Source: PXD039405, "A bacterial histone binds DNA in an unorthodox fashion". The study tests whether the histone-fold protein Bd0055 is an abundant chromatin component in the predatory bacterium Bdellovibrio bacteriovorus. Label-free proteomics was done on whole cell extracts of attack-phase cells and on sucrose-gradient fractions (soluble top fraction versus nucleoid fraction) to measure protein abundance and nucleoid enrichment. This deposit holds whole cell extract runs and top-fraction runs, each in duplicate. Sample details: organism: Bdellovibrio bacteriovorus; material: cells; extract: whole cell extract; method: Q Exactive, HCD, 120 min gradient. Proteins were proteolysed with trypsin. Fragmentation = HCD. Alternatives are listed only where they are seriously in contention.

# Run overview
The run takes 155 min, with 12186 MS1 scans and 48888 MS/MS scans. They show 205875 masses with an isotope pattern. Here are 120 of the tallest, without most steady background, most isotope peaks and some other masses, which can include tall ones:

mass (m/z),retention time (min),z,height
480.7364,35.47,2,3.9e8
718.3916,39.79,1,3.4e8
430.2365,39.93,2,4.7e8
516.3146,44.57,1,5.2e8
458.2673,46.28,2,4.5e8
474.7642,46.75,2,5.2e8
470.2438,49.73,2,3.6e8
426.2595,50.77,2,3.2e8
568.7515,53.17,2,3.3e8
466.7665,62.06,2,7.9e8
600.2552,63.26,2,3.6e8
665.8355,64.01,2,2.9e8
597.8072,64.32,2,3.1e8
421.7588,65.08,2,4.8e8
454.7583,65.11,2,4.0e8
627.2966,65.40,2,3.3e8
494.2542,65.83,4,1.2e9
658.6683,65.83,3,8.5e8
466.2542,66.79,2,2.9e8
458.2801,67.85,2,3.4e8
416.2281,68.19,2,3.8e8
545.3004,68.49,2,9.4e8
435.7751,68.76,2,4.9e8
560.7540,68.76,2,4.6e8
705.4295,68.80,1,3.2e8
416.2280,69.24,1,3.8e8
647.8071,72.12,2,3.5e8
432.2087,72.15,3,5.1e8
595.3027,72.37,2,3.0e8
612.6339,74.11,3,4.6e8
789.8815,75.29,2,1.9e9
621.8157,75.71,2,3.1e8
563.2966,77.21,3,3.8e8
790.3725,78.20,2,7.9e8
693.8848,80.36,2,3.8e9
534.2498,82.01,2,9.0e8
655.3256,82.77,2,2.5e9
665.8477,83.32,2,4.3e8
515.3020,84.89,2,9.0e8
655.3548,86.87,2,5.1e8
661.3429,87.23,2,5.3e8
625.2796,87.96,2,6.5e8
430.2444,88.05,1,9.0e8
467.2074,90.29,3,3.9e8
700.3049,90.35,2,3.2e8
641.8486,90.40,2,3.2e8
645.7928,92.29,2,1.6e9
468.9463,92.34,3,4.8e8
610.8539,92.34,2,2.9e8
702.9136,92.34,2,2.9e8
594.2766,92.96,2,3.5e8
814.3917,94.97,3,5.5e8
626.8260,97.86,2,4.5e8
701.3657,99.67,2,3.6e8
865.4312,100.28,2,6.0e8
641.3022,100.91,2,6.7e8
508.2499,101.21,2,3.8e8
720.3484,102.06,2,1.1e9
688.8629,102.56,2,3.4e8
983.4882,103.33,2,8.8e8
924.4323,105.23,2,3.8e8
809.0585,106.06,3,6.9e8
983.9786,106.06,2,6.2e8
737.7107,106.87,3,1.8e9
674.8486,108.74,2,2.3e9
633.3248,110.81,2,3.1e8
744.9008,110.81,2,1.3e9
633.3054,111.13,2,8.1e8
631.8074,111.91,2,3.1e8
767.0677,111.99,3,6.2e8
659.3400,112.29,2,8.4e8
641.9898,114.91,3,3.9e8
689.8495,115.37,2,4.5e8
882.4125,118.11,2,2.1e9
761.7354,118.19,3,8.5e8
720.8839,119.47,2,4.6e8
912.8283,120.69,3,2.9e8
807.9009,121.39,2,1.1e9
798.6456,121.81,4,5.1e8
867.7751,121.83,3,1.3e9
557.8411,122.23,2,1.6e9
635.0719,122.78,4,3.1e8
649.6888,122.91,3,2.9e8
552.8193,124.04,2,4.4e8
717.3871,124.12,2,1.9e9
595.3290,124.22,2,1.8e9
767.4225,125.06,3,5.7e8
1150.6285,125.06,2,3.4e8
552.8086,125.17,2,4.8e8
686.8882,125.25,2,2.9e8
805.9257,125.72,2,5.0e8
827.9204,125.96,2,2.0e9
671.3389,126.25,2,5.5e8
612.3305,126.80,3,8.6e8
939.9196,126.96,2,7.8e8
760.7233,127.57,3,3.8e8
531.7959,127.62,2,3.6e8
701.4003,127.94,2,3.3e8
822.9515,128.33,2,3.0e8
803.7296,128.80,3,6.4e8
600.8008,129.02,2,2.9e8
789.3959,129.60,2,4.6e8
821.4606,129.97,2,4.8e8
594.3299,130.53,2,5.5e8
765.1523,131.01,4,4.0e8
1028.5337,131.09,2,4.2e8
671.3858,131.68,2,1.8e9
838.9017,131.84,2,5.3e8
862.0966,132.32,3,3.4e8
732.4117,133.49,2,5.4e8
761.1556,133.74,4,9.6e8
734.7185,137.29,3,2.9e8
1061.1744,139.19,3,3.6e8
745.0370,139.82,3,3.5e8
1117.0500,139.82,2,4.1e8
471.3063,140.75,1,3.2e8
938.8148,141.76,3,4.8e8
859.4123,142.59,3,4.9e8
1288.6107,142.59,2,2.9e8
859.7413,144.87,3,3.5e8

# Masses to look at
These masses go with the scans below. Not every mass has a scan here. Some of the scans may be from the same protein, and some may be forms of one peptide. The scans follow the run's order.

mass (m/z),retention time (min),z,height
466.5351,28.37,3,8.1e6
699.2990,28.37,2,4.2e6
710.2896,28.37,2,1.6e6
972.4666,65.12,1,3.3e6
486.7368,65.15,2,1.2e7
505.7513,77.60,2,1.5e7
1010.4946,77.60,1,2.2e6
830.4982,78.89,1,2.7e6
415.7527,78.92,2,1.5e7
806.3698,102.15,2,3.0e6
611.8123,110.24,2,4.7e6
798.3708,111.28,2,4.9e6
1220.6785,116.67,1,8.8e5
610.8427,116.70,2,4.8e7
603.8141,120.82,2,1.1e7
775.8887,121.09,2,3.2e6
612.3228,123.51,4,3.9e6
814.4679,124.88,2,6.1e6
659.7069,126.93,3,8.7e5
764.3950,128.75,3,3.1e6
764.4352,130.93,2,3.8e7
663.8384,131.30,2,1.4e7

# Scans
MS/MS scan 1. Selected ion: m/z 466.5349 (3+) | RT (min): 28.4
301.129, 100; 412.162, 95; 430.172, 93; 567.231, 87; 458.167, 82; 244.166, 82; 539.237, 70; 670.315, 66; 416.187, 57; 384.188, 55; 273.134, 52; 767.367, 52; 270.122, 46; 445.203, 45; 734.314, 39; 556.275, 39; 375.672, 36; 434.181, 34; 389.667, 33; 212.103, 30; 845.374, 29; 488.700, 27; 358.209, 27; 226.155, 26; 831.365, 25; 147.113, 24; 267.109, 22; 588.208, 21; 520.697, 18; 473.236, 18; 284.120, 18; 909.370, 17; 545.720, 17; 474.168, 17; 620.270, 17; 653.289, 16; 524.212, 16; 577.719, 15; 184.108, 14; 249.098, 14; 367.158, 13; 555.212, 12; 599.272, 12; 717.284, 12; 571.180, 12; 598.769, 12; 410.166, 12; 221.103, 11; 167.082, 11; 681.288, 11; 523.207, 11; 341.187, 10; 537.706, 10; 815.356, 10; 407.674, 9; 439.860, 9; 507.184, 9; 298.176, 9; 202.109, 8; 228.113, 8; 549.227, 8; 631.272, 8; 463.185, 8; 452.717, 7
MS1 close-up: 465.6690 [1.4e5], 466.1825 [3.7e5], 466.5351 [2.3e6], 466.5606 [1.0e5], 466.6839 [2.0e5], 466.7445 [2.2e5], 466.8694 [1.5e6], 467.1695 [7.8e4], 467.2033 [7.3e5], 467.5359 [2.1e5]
Assignment: HYEHPNM[Oxidation]DNPK
Confidence: firm, 99%
Source protein: 2-oxoadipate dioxygenase/decarboxylase (Bd2420, Q6MKH3)
Interpreted peaks: 147.113 (y(1)), 184.108 (PN-28 internal), 212.103 (PN internal), 226.155 (y(2)-18), 228.113 (y(4)-18^2), 244.166 (y(2)), 249.098 (EH-18 internal), 267.109 (EH internal), 273.134 (a(2)), 284.120 (b(4)^2), 301.129 (b(2)), 358.209 (y(3)), 384.188 (y(7)-64^2), 389.667 (b(6)^2), 407.674 (y(7)-17^2), 412.162 (b(3)-18), 416.187 (y(7)^2), 430.172 (b(3)), 445.203 (precursor-64^3), 463.185 (b(7)^2), 473.236 (y(4)), 474.168 (PNM[Oxidation]D internal), 520.697 (b(8)^2), 539.237 (a(4)), 556.275 (y(5)-64), 567.231 (b(4)), 577.719 (b(9)^2), 588.208 (PNM[Oxidation]DN internal), 620.270 (y(5)), 670.315 (y(6)-64), 717.284 (y(6)-17), 734.314 (y(6)), 767.367 (y(7)-64), 831.365 (y(7))

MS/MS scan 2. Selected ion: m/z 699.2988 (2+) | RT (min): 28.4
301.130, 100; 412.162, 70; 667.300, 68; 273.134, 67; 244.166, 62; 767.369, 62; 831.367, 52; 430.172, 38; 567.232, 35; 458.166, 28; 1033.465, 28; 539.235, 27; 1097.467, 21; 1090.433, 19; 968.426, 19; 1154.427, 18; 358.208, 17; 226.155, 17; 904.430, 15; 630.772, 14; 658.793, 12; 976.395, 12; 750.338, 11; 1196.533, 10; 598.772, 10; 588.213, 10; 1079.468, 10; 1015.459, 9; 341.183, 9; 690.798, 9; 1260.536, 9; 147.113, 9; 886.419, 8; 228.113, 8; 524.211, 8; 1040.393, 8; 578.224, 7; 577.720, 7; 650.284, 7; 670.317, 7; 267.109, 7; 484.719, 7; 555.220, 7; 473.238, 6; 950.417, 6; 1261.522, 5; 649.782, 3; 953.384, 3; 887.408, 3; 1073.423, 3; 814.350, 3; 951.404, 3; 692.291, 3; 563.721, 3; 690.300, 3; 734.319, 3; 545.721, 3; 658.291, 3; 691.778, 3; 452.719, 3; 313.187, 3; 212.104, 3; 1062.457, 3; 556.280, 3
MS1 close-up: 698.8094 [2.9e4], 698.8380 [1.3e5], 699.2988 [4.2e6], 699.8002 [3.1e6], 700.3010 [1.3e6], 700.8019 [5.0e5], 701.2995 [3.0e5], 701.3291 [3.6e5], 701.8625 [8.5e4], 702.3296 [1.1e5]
Same neutral mass as scan 1, at another charge and at about the same time. The peaks in common include scan 1's b(4), b(9)^2, y(1), y(2), y(3), y(4), y(6) and y(7).
Assignment: HYEHPNM[Oxidation]DNPK
Confidence: firm, 99%
Source protein: 2-oxoadipate dioxygenase/decarboxylase (Bd2420, Q6MKH3)
Interpreted peaks: 147.113 (y(1)), 212.104 (PN internal), 226.155 (y(2)-18), 244.166 (y(2)), 267.109 (EH internal), 273.134 (a(2)), 301.130 (b(2)), 341.183 (y(3)-17), 358.208 (y(3)), 412.162 (b(3)-18), 430.172 (b(3)), 452.719 (y(8)-64^2), 473.238 (y(4)), 484.719 (y(8)^2), 539.235 (a(4)), 567.232 (b(4)), 577.720 (b(9)^2), 578.224 (b(9)^2+i), 598.772 (y(10)-64^2), 630.772 (y(10)^2), 667.300 (precursor-64^2), 670.317 (y(6)-64), 690.300 (precursor-18^2), 734.319 (y(6)), 767.369 (y(7)-64), 831.367 (y(7)), 904.430 (y(8)-64), 950.417 (y(8)-18), 951.404 (y(8)-17), 968.426 (y(8)), 976.395 (b(8)-64), 1033.465 (y(9)-64), 1040.393 (b(8)), 1079.468 (y(9)-18), 1090.433 (b(9)-64), 1097.467 (y(9)), 1154.427 (b(9)), 1196.533 (y(10)-64), 1260.536 (y(10))

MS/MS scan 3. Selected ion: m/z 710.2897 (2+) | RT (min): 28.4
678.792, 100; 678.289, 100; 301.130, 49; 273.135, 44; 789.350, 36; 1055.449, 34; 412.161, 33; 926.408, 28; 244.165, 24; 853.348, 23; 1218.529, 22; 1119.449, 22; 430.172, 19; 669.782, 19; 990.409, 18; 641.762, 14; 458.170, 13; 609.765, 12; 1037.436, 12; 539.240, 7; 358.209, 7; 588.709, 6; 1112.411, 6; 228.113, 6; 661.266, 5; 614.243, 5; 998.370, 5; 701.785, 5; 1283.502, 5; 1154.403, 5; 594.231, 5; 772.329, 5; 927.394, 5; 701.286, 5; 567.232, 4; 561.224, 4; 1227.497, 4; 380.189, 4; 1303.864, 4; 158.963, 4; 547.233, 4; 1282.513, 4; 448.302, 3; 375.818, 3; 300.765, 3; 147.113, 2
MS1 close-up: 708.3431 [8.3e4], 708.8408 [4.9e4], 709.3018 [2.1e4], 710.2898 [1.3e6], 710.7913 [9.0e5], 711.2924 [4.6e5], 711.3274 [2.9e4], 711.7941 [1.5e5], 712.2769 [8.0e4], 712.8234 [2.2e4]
Relative to scan 2, this peptide measures about 21.98 Da heavier. Recurring here: scan 2's b(2), b(3), b(4), y(1), y(2) and y(3). Moved by the same mass, divided by the ion's charge: that scan's b(9)^2 to 588.709, y(7) to 853.348, y(8) to 990.409, y(9) to 1119.449, y(10) to 1282.513.
Assignment: HYEHPNM[Oxidation]DNPK with a sodium ion in place of a proton (+21.982 Da); the site is not settled
Confidence: good, 90%
Source protein: 2-oxoadipate dioxygenase/decarboxylase (Bd2420, Q6MKH3)
Interpreted peaks: 147.113 (y(1)), 244.165 (y(2)), 273.135 (a(2)), 301.130 (b(2)), 358.209 (y(3)), 412.161 (b(3)-18), 430.172 (b(3)), 539.240 (a(4)), 567.232 (b(4)), 588.709 (b(9)^2), 609.765 (y(10)-64^2), 641.762 (y(10)^2), 678.289 (precursor-64^2), 678.792 (precursor-64^2+i), 701.286 (precursor-18^2), 701.785 (precursor-18^2+i), 789.350 (y(7)-64), 853.348 (y(7)), 926.408 (y(8)-64), 990.409 (y(8)), 998.370 (b(8)-64), 1055.449 (y(9)-64), 1112.411 (b(9)-64), 1119.449 (y(9)), 1282.513 (y(10))

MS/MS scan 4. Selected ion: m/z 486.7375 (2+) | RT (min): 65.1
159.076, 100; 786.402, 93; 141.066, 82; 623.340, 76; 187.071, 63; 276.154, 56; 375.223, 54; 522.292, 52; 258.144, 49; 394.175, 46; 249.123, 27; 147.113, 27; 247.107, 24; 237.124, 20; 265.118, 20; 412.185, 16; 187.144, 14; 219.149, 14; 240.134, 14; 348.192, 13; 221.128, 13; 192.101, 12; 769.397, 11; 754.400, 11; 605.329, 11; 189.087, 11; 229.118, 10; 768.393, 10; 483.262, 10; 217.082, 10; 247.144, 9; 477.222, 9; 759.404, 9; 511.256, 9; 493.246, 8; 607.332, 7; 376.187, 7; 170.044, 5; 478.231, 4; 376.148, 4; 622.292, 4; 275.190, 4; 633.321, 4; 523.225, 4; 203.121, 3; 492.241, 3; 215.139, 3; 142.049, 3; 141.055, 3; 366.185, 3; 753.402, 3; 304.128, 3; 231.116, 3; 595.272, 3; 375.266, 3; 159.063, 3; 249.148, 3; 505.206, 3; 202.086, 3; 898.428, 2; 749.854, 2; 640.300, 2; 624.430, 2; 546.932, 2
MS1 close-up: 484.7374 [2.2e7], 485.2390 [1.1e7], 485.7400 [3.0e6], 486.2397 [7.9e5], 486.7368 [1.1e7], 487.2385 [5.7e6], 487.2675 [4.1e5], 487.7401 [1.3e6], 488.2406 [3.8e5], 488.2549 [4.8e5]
Assignment: GEYTFVEK
Confidence: firm, 99%
Source protein: 2-oxoadipate dioxygenase/decarboxylase (Bd2420, Q6MKH3)
Interpreted peaks: 147.113 (y(1)), 159.076 (a(2)), 187.071 (b(2)), 219.149 (FV-28 internal), 221.128 (TF-28 internal), 229.118 (VE internal), 237.124 (YT-28 internal), 247.107 (YT-18 internal), 247.144 (FV internal), 249.123 (TF internal), 258.144 (y(2)-18), 265.118 (YT internal), 276.154 (y(2)), 348.192 (TFV internal), 375.223 (y(3)), 376.187 (FVE internal), 394.175 (YTF-18 internal), 412.185 (YTF internal), 511.256 (YTFV internal), 522.292 (y(4)), 605.329 (y(5)-18), 623.340 (y(5)), 768.393 (y(6)-18), 786.402 (y(6))

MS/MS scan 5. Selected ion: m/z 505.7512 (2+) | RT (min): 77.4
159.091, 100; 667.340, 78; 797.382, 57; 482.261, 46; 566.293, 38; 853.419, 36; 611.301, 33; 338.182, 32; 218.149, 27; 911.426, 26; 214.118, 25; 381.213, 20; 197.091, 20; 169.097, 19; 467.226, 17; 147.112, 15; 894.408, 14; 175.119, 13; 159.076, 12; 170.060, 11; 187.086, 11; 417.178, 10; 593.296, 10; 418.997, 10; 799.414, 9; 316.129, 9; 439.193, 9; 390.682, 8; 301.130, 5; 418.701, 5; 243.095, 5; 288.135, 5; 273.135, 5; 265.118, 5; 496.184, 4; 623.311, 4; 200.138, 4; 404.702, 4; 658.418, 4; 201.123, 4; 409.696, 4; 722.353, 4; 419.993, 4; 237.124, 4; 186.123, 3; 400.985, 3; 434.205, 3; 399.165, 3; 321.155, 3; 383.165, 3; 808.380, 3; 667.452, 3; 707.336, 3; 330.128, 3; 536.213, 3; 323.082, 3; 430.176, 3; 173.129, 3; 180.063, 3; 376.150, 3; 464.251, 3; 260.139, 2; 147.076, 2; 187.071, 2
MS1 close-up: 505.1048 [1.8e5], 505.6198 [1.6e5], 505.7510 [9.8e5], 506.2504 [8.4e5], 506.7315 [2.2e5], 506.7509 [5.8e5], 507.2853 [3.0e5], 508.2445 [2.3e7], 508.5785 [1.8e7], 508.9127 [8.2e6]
Assignment: VNWETYAK
Confidence: firm, 99%
Source protein: 2-oxoadipate dioxygenase/decarboxylase (Bd2420, Q6MKH3)
Interpreted peaks: 147.112 (y(1)), 159.091 (W immonium), 186.123 (a(2)), 197.091 (b(2)-17), 200.138 (y(2)-18), 201.123 (y(2)-17), 214.118 (b(2)), 218.149 (y(2)), 237.124 (TY-28 internal), 265.118 (TY internal), 273.135 (NW-28 internal), 288.135 (WE-28 internal), 301.130 (NW internal), 316.129 (WE internal), 381.213 (y(3)), 390.682 (y(6)-17^2), 399.165 (WET-18 internal), 417.178 (WET internal), 464.251 (y(4)-18), 482.261 (y(4)), 593.296 (y(5)-18), 611.301 (y(5)), 797.382 (y(6)), 894.408 (y(7)-17), 911.426 (y(7))

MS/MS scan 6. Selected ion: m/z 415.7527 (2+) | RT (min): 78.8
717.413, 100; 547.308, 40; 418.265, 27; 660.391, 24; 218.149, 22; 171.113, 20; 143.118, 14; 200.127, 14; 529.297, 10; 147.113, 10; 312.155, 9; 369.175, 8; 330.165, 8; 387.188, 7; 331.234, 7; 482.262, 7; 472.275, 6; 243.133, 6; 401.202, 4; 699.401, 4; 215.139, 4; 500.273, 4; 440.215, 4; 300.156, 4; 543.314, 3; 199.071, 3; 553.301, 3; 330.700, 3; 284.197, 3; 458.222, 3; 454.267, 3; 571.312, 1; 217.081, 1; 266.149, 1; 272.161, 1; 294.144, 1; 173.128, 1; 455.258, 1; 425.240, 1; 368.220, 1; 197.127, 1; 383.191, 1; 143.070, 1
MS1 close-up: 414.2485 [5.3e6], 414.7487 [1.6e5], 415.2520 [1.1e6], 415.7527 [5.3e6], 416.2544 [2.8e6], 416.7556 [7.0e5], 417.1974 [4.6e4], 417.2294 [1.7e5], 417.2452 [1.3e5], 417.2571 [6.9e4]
Assignment: LGIESLAK
Confidence: firm, 99%
Source protein: 2-oxoadipate dioxygenase/decarboxylase (Bd2420, Q6MKH3)
Interpreted peaks: 143.118 (a(2)), 147.113 (y(1)), 171.113 (b(2)), 199.071 (ES-18 internal), 215.139 (IE-28 internal), 217.081 (ES internal), 218.149 (y(2)), 243.133 (IE internal), 272.161 (SLA internal), 284.197 (b(3)), 300.156 (GIE internal), 312.155 (IES-18 internal), 330.165 (IES internal), 330.700 (y(6)^2), 331.234 (y(3)), 387.188 (GIES internal), 401.202 (ESLA internal), 418.265 (y(4)), 472.275 (a(5)), 482.262 (b(5)-18), 500.273 (b(5)), 529.297 (y(5)-18), 547.308 (y(5)), 660.391 (y(6)), 699.401 (y(7)-18), 717.413 (y(7))

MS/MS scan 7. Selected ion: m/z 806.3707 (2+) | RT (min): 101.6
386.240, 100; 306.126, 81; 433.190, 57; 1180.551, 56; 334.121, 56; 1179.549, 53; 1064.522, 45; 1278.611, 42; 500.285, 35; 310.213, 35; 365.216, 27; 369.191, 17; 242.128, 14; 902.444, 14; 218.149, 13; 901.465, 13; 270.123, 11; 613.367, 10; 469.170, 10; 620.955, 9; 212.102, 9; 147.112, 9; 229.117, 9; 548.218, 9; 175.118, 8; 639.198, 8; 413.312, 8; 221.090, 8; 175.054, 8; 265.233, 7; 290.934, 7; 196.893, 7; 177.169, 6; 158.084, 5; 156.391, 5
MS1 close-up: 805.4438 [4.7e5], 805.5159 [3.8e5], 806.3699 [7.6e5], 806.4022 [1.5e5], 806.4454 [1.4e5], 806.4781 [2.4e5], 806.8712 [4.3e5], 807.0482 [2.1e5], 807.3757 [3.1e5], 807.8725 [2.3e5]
Assignment: M[Oxidation]WVDYC[Carbamidomethyl]QLNPAAK
Confidence: firm, 99%
Source protein: 2-oxoadipate dioxygenase/decarboxylase (Bd2420, Q6MKH3)
Interpreted peaks: 147.112 (y(1)), 212.102 (NP internal), 218.149 (y(2)), 270.123 (b(2)-64), 306.126 (a(2)), 334.121 (b(2)), 369.191 (b(3)-64), 386.240 (y(4)), 433.190 (b(3)), 500.285 (y(5)), 548.218 (b(4)), 613.367 (y(6)), 901.465 (y(8)), 1064.522 (y(9)), 1179.549 (y(10)), 1180.551 (y(10)+i), 1278.611 (y(11))

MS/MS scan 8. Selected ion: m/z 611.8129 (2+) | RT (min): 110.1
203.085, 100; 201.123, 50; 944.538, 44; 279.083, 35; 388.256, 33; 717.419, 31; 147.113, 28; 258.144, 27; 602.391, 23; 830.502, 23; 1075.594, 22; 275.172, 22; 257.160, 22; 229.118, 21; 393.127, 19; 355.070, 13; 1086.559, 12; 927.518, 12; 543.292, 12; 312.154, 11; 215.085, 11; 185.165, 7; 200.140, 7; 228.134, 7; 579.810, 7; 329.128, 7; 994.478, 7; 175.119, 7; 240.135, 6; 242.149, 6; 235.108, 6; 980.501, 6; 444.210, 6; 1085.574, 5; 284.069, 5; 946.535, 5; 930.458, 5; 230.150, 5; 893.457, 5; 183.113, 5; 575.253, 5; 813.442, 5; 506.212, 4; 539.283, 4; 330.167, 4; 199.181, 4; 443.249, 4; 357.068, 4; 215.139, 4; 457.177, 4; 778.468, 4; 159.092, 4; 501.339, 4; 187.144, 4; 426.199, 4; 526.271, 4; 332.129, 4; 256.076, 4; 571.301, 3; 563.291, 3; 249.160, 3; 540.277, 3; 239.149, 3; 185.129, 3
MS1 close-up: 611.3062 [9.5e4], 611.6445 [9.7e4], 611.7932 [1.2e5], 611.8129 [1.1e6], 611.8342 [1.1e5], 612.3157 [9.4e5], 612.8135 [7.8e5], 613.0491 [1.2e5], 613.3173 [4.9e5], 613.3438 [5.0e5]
Assignment: M[Oxidation]MNLDTLLQK
Confidence: good, 85%
Also possible: MM[Oxidation]NLDTLLQK (speculative, 10%)
Positional isomers that this scan does not fully resolve.
Source protein: 2-oxoadipate dioxygenase/decarboxylase (Bd2420, Q6MKH3)
Interpreted peaks, assuming the first: 147.113 (y(1)), 187.144 (TL-28 internal), 200.140 (NL-28 internal), 201.123 (LD-28 internal), 215.085 (b(2)-64), 215.139 (TL internal), 228.134 (NL internal), 229.118 (LD internal), 242.149 (LQ internal), 257.160 (y(2)-18), 258.144 (y(2)-17), 275.172 (y(2)), 279.083 (b(2)), 312.154 (LDT-18 internal), 329.128 (b(3)-64), 330.167 (LDT internal), 388.256 (y(3)), 393.127 (b(3)), 443.249 (LDTL internal), 444.210 (NLDT internal), 501.339 (y(4)), 506.212 (b(4)), 602.391 (y(5)), 717.419 (y(6)), 830.502 (y(7)), 927.518 (y(8)-17), 930.458 (b(8)-18), 944.538 (y(8)), 1075.594 (y(9))

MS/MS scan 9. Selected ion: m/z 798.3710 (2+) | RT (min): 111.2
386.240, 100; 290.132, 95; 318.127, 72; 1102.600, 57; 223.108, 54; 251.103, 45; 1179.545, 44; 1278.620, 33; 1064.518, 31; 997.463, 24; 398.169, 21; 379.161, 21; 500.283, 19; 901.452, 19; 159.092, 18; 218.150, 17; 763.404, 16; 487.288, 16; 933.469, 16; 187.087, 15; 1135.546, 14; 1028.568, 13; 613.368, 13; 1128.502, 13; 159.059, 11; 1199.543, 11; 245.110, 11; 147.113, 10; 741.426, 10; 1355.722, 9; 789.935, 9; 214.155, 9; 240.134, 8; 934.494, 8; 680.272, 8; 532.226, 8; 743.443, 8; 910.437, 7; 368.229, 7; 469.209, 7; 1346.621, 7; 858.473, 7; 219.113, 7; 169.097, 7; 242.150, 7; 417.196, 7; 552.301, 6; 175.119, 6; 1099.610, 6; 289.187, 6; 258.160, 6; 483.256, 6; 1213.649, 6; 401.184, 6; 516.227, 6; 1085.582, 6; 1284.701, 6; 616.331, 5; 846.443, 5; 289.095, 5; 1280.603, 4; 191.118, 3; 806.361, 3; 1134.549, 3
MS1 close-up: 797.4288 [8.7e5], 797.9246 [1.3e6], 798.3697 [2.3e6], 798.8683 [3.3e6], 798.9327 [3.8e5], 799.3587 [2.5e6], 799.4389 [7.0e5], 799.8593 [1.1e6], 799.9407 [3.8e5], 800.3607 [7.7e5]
Compared with scan 7, this peptide measures about 16.00 Da lighter. The peaks in common include scan 7's y(2), y(4), y(5), y(6), y(8), y(9), y(10) and y(11). Moved by the same mass: that scan's b(2) to 318.127, b(3) to 417.196, b(4) to 532.226.
Assignment: MWVDYC[Carbamidomethyl]QLNPAAK
Confidence: firm, 99%
Source protein: 2-oxoadipate dioxygenase/decarboxylase (Bd2420, Q6MKH3)
Interpreted peaks: 147.113 (y(1)), 159.092 (W immonium), 169.097 (PA internal), 218.150 (y(2)), 240.134 (PAA internal), 289.095 (C[Carbamidomethyl]Q internal), 289.187 (y(3)), 290.132 (a(2)), 318.127 (b(2)), 368.229 (y(4)-18), 386.240 (y(4)), 401.184 (WVD internal), 417.196 (b(3)), 483.256 (y(5)-17), 500.283 (y(5)), 516.227 (C[Carbamidomethyl]QLN internal), 532.226 (b(4)), 613.368 (y(6)), 741.426 (y(7)), 901.452 (y(8)), 1064.518 (y(9)), 1179.545 (y(10)), 1278.620 (y(11))
Probable second peptide in the scan: QIAANAGLDGAIVLDR, charge 2, m/z 798.94; its peaks: 175.119 (y(1)), 242.150 (b(2)), 743.443 (y(7)), 858.473 (y(8)), 1028.568 (y(10)), 1099.610 (y(11)), 1213.649 (y(12)), 1355.722 (y(14))

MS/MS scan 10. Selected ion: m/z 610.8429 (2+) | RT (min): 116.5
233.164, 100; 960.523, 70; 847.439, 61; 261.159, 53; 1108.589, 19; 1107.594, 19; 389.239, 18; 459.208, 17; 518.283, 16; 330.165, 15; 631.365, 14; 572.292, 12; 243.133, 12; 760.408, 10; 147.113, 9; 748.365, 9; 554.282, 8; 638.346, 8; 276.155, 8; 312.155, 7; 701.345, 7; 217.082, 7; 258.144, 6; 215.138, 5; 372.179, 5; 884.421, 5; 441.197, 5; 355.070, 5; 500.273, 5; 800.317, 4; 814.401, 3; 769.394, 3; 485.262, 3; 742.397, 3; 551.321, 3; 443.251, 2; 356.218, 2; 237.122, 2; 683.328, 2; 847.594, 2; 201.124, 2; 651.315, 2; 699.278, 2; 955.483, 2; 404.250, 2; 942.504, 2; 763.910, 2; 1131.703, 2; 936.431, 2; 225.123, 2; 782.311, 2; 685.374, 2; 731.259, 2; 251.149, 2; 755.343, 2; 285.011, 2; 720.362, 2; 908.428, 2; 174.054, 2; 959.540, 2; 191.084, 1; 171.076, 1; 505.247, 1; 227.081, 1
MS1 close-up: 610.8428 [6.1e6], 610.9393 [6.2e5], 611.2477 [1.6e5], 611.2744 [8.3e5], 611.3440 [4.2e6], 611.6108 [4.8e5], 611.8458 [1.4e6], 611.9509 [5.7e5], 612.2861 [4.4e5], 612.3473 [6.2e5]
Assignment: IFISELELEK
Confidence: firm, 99%
Source protein: 2-oxoadipate dioxygenase/decarboxylase (Bd2420, Q6MKH3)
Interpreted peaks: 147.113 (y(1)), 201.124 (IS internal), 215.138 (EL-28 internal), 217.082 (SE internal), 225.123 (EL-18 internal), 233.164 (a(2)), 243.133 (EL internal), 258.144 (y(2)-18), 261.159 (b(2)), 276.155 (y(2)), 312.155 (ISE-18 internal), 330.165 (ISE internal), 356.218 (LEL internal), 372.179 (ELE internal), 389.239 (y(3)), 443.251 (ISEL internal), 459.208 (SELE internal), 485.262 (ELEL internal), 500.273 (y(4)-18), 518.283 (y(4)), 631.365 (y(5)), 742.397 (y(6)-18), 760.408 (y(6)), 847.439 (y(7)), 960.523 (y(8)), 1107.594 (y(9)), 1108.589 (y(9)+i)

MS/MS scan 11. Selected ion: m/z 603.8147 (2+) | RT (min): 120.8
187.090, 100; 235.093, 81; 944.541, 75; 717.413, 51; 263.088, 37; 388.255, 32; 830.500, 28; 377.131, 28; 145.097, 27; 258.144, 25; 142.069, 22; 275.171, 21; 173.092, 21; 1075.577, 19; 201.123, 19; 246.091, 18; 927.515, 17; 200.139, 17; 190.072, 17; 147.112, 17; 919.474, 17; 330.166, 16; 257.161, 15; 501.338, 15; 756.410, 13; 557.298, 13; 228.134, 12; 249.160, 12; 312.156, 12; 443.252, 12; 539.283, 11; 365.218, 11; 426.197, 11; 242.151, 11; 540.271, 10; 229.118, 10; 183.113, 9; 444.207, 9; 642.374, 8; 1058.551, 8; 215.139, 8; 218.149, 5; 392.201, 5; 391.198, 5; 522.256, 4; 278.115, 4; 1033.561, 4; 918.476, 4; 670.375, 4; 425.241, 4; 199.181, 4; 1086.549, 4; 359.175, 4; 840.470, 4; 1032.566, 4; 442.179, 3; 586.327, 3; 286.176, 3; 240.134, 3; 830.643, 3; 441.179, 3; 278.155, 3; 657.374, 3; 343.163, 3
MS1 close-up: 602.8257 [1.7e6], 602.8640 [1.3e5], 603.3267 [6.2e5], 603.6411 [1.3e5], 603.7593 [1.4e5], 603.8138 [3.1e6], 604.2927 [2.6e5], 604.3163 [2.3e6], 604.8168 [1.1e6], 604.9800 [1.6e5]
Against scan 8, this peptide measures about 16.00 Da lighter. The peaks in common include scan 8's y(1), y(2), y(3), y(4), y(6), y(7), y(8) and y(9). Shifted by that mass: that scan's b(2) to 263.088, b(3) to 377.131.
Assignment: MMNLDTLLQK
Confidence: firm, 99%
Source protein: 2-oxoadipate dioxygenase/decarboxylase (Bd2420, Q6MKH3)
Interpreted peaks: 147.112 (y(1)), 200.139 (NL-28 internal), 201.123 (LD-28 internal), 215.139 (TL internal), 228.134 (NL internal), 229.118 (LD internal), 235.093 (a(2)), 242.151 (LQ internal), 246.091 (MN internal), 257.161 (y(2)-18), 258.144 (y(2)-17), 263.088 (b(2)), 275.171 (y(2)), 312.156 (LDT-18 internal), 330.166 (LDT internal), 343.163 (NLD internal), 359.175 (MNL internal), 377.131 (b(3)), 388.255 (y(3)), 443.252 (LDTL internal), 444.207 (NLDT internal), 501.338 (y(4)), 717.413 (y(6)), 830.500 (y(7)), 927.515 (y(8)-17), 944.541 (y(8)), 1058.551 (y(9)-17), 1075.577 (y(9))

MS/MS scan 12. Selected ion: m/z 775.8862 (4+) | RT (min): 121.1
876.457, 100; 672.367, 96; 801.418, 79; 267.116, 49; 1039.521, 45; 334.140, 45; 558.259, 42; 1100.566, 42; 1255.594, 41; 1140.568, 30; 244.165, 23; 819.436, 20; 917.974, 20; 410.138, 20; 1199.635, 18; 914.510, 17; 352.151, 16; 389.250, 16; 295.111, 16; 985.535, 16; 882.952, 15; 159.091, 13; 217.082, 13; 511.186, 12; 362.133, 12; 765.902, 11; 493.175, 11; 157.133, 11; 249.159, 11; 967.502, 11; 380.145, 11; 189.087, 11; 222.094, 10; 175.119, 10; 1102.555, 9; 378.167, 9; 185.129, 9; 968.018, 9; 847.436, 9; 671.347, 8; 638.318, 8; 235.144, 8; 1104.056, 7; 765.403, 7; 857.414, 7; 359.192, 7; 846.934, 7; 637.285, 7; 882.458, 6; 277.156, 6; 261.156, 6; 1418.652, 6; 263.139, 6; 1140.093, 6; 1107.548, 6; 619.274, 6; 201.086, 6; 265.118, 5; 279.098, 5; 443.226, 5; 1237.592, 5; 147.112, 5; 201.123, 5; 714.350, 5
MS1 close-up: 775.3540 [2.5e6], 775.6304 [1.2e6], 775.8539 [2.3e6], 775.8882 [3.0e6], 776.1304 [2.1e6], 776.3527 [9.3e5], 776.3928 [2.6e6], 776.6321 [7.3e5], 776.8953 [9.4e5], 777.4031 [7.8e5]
Assignment: LAEESEYASWVAAYGFRPNHFTVNVNK picked at isotope +1
Confidence: good, 90%
Source protein: 2-oxoadipate dioxygenase/decarboxylase (Bd2420, Q6MKH3)
Interpreted peaks: 147.112 (y(1)), 157.133 (a(2)), 159.091 (W immonium), 185.129 (b(2)), 261.156 (y(2)), 765.403 (y(13)^2), 765.902 (y(13)^2+i), 846.934 (y(14)^2), 847.436 (y(14)^2+i), 857.414 (y(22)^3), 882.458 (y(15)^2), 882.952 (y(15)^2+i), 917.974 (y(16)^2), 967.502 (y(17)^2), 1104.056 (y(19)^2), 1255.594 (b(22)-17^2)

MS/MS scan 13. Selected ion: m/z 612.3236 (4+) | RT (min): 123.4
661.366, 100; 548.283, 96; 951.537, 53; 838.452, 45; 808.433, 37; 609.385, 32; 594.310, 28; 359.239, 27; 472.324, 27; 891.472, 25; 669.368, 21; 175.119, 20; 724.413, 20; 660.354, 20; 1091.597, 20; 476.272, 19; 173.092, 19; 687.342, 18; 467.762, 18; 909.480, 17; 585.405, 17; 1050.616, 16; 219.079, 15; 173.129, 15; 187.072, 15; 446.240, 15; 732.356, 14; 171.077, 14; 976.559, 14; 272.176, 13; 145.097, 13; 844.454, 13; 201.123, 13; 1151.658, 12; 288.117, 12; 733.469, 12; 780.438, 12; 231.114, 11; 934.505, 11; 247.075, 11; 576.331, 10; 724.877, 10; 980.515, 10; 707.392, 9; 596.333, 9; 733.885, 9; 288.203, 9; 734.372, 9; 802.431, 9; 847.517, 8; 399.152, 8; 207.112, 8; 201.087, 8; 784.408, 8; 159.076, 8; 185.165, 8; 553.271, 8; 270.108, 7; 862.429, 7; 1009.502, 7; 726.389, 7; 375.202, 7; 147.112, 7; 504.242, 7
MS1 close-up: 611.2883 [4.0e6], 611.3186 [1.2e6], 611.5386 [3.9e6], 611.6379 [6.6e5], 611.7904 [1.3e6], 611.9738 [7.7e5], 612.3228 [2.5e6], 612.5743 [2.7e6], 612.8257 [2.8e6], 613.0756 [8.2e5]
Assignment: RIYDIFTAEGETVLNDHIALR
Confidence: firm, 99%
Source protein: 2-oxoadipate dioxygenase/decarboxylase (Bd2420, Q6MKH3)
Interpreted peaks: 145.097 (TA-28 internal), 159.076 (EG-28 internal), 173.092 (TA internal), 173.129 (TV-28 internal), 175.119 (y(1)), 187.072 (EG internal), 201.087 (AE internal), 201.123 (TV internal), 270.108 (GET-18 internal), 288.117 (GET internal), 288.203 (y(2)), 359.239 (y(3)), 446.240 (b(7)-18^2), 467.762 (y(8)-17^2), 472.324 (y(4)), 476.272 (y(8)^2), 548.283 (b(4)), 576.331 (y(10)^2), 609.385 (y(5)), 660.354 (y(12)-18^2), 661.366 (b(5)), 669.368 (y(12)^2), 707.392 (y(6)-17), 724.413 (y(6)), 724.877 (y(13)-18^2), 733.885 (y(13)^2), 780.438 (a(6)), 808.433 (b(6)), 838.452 (y(7)), 891.472 (b(7)-18), 909.480 (b(7)), 934.505 (y(8)-17), 951.537 (y(8)), 980.515 (b(8)), 1050.616 (y(9)), 1151.658 (y(10))

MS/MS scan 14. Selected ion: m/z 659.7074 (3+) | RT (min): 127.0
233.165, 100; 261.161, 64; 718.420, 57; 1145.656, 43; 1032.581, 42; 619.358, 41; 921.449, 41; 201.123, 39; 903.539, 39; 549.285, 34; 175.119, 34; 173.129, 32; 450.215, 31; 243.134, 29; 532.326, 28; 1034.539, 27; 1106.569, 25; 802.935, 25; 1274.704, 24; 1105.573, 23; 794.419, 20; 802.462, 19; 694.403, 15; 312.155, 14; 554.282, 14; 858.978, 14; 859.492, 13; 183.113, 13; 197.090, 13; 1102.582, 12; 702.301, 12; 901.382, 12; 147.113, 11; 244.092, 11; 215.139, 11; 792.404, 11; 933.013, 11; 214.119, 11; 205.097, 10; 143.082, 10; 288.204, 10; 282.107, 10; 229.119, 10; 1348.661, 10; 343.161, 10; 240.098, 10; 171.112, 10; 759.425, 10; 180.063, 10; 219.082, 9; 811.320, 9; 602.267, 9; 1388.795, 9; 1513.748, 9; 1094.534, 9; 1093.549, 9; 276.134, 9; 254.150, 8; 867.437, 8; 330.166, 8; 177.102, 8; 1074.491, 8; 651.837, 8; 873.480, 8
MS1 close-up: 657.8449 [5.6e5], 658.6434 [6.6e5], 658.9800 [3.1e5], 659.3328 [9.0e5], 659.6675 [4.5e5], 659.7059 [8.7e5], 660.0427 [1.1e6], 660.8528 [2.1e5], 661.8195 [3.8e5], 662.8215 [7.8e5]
Compared with scan 10, the neutral mass is about 756.43 Da heavier. Recurring here: scan 10's b(2). Moved by the same mass: that scan's y(1) to 903.539 (y(7) here), y(2) to 1032.581 (y(8) here), y(3) to 1145.656 (y(9) here), y(4) to 1274.704 (y(10) here).
Assignment: IFISELELEK[Carbamidomethyl]VSPFIR
Confidence: good, 90%
Source protein: 2-oxoadipate dioxygenase/decarboxylase (Bd2420, Q6MKH3)
Interpreted peaks: 173.129 (IS-28 internal), 175.119 (y(1)), 183.113 (IS-18 internal), 201.123 (IS internal), 215.139 (EL-28 internal), 233.165 (a(2)), 243.134 (EL internal), 261.161 (b(2)), 288.204 (y(2)), 312.155 (ISE-18 internal), 330.166 (ISE internal), 532.326 (y(4)), 619.358 (y(5)), 694.403 (y(11)^2), 718.420 (y(6)), 858.978 (y(14)^2), 903.539 (y(7)), 1032.581 (y(8)), 1145.656 (y(9)), 1274.704 (y(10))

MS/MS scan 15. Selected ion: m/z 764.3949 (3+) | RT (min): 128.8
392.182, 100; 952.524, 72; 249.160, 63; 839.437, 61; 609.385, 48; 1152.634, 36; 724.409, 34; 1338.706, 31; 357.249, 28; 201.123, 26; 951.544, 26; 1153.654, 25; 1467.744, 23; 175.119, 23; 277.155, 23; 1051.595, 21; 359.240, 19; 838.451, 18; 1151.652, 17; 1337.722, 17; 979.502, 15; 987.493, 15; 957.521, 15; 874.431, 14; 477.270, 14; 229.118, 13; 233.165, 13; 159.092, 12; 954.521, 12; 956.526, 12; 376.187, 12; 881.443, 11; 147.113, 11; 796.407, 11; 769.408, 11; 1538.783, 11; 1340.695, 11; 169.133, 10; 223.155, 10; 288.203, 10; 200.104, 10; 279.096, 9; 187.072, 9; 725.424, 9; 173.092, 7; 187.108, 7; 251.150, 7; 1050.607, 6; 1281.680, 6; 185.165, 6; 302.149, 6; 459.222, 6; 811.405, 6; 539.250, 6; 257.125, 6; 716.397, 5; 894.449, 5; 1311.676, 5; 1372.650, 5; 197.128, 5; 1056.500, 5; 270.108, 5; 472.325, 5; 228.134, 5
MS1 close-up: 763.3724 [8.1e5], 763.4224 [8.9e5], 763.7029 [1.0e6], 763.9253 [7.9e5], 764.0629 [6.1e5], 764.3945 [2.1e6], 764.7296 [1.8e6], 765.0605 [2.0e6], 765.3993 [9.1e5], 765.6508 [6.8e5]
Compared with scan 13, the neutral mass is about 155.10 Da lighter. Recurring here: scan 13's y(1), y(2), y(3), y(4), y(5) and y(6).
Assignment: IYDIFTAEGETVLN[Deamidated]DHIALR
Confidence: good, 85%
Source protein: 2-oxoadipate dioxygenase/decarboxylase (Bd2420, Q6MKH3)
Interpreted peaks: 173.092 (TA internal), 175.119 (y(1)), 187.072 (EG internal), 201.123 (TV internal), 223.155 (HI-28 internal), 229.118 (DI internal), 249.160 (a(2)), 251.150 (HI internal), 277.155 (b(2)), 279.096 (YD internal), 288.203 (y(2)), 359.240 (y(3)), 376.187 (DIF internal), 392.182 (b(3)), 472.325 (y(4)), 539.250 (YDIF internal), 609.385 (y(5)), 724.409 (y(6)), 811.405 (y(15)-18^2), 839.437 (y(7)), 952.524 (y(8)), 1051.595 (y(9)), 1152.634 (y(10)), 1281.680 (y(11)), 1338.706 (y(12)), 1467.744 (y(13)), 1538.783 (y(14))

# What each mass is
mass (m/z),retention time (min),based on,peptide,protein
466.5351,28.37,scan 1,HYEHPNM[Oxidation]DNPK,2-oxoadipate dioxygenase/decarboxylase (Q6MKH3)
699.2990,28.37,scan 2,HYEHPNM[Oxidation]DNPK,2-oxoadipate dioxygenase/decarboxylase (Q6MKH3)
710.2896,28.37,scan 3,"HYEHPNM[Oxidation]DNPK, carrying a sodium ion in place of a proton (+21.982 Da) at an undetermined site",2-oxoadipate dioxygenase/decarboxylase (Q6MKH3)
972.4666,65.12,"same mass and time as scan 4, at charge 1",GEYTFVEK,2-oxoadipate dioxygenase/decarboxylase (Q6MKH3)
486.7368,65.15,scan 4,GEYTFVEK,2-oxoadipate dioxygenase/decarboxylase (Q6MKH3)
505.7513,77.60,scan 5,VNWETYAK,2-oxoadipate dioxygenase/decarboxylase (Q6MKH3)
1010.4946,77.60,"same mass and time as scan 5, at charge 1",VNWETYAK,2-oxoadipate dioxygenase/decarboxylase (Q6MKH3)
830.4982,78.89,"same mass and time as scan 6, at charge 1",LGIESLAK,2-oxoadipate dioxygenase/decarboxylase (Q6MKH3)
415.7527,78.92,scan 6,LGIESLAK,2-oxoadipate dioxygenase/decarboxylase (Q6MKH3)
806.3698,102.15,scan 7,M[Oxidation]WVDYC[Carbamidomethyl]QLNPAAK,2-oxoadipate dioxygenase/decarboxylase (Q6MKH3)
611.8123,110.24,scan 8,M[Oxidation]MNLDTLLQK (site uncertain),2-oxoadipate dioxygenase/decarboxylase (Q6MKH3)
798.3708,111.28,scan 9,MWVDYC[Carbamidomethyl]QLNPAAK,2-oxoadipate dioxygenase/decarboxylase (Q6MKH3)
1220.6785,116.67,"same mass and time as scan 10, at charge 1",IFISELELEK,2-oxoadipate dioxygenase/decarboxylase (Q6MKH3)
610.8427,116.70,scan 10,IFISELELEK,2-oxoadipate dioxygenase/decarboxylase (Q6MKH3)
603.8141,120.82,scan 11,MMNLDTLLQK,2-oxoadipate dioxygenase/decarboxylase (Q6MKH3)
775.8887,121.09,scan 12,LAEESEYASWVAAYGFRPNHFTVNVNK picked at isotope +1,2-oxoadipate dioxygenase/decarboxylase (Q6MKH3)
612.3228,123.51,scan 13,RIYDIFTAEGETVLNDHIALR,2-oxoadipate dioxygenase/decarboxylase (Q6MKH3)
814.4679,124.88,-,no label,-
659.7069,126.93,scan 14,IFISELELEK[Carbamidomethyl]VSPFIR,2-oxoadipate dioxygenase/decarboxylase (Q6MKH3)
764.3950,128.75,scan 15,IYDIFTAEGETVLN[Deamidated]DHIALR,2-oxoadipate dioxygenase/decarboxylase (Q6MKH3)
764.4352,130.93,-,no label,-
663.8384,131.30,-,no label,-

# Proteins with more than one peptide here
- Scans 1, 2, 3, 4, 5, 6, 7, 8, 9, 10, 11, 12, 13, 14 and 15: 11 peptides of 2-oxoadipate dioxygenase/decarboxylase (Bd2420, Q6MKH3). These scans cover residues 1-44, 51-58, 69-76, 82-108 and 137-171 of its 267 residues.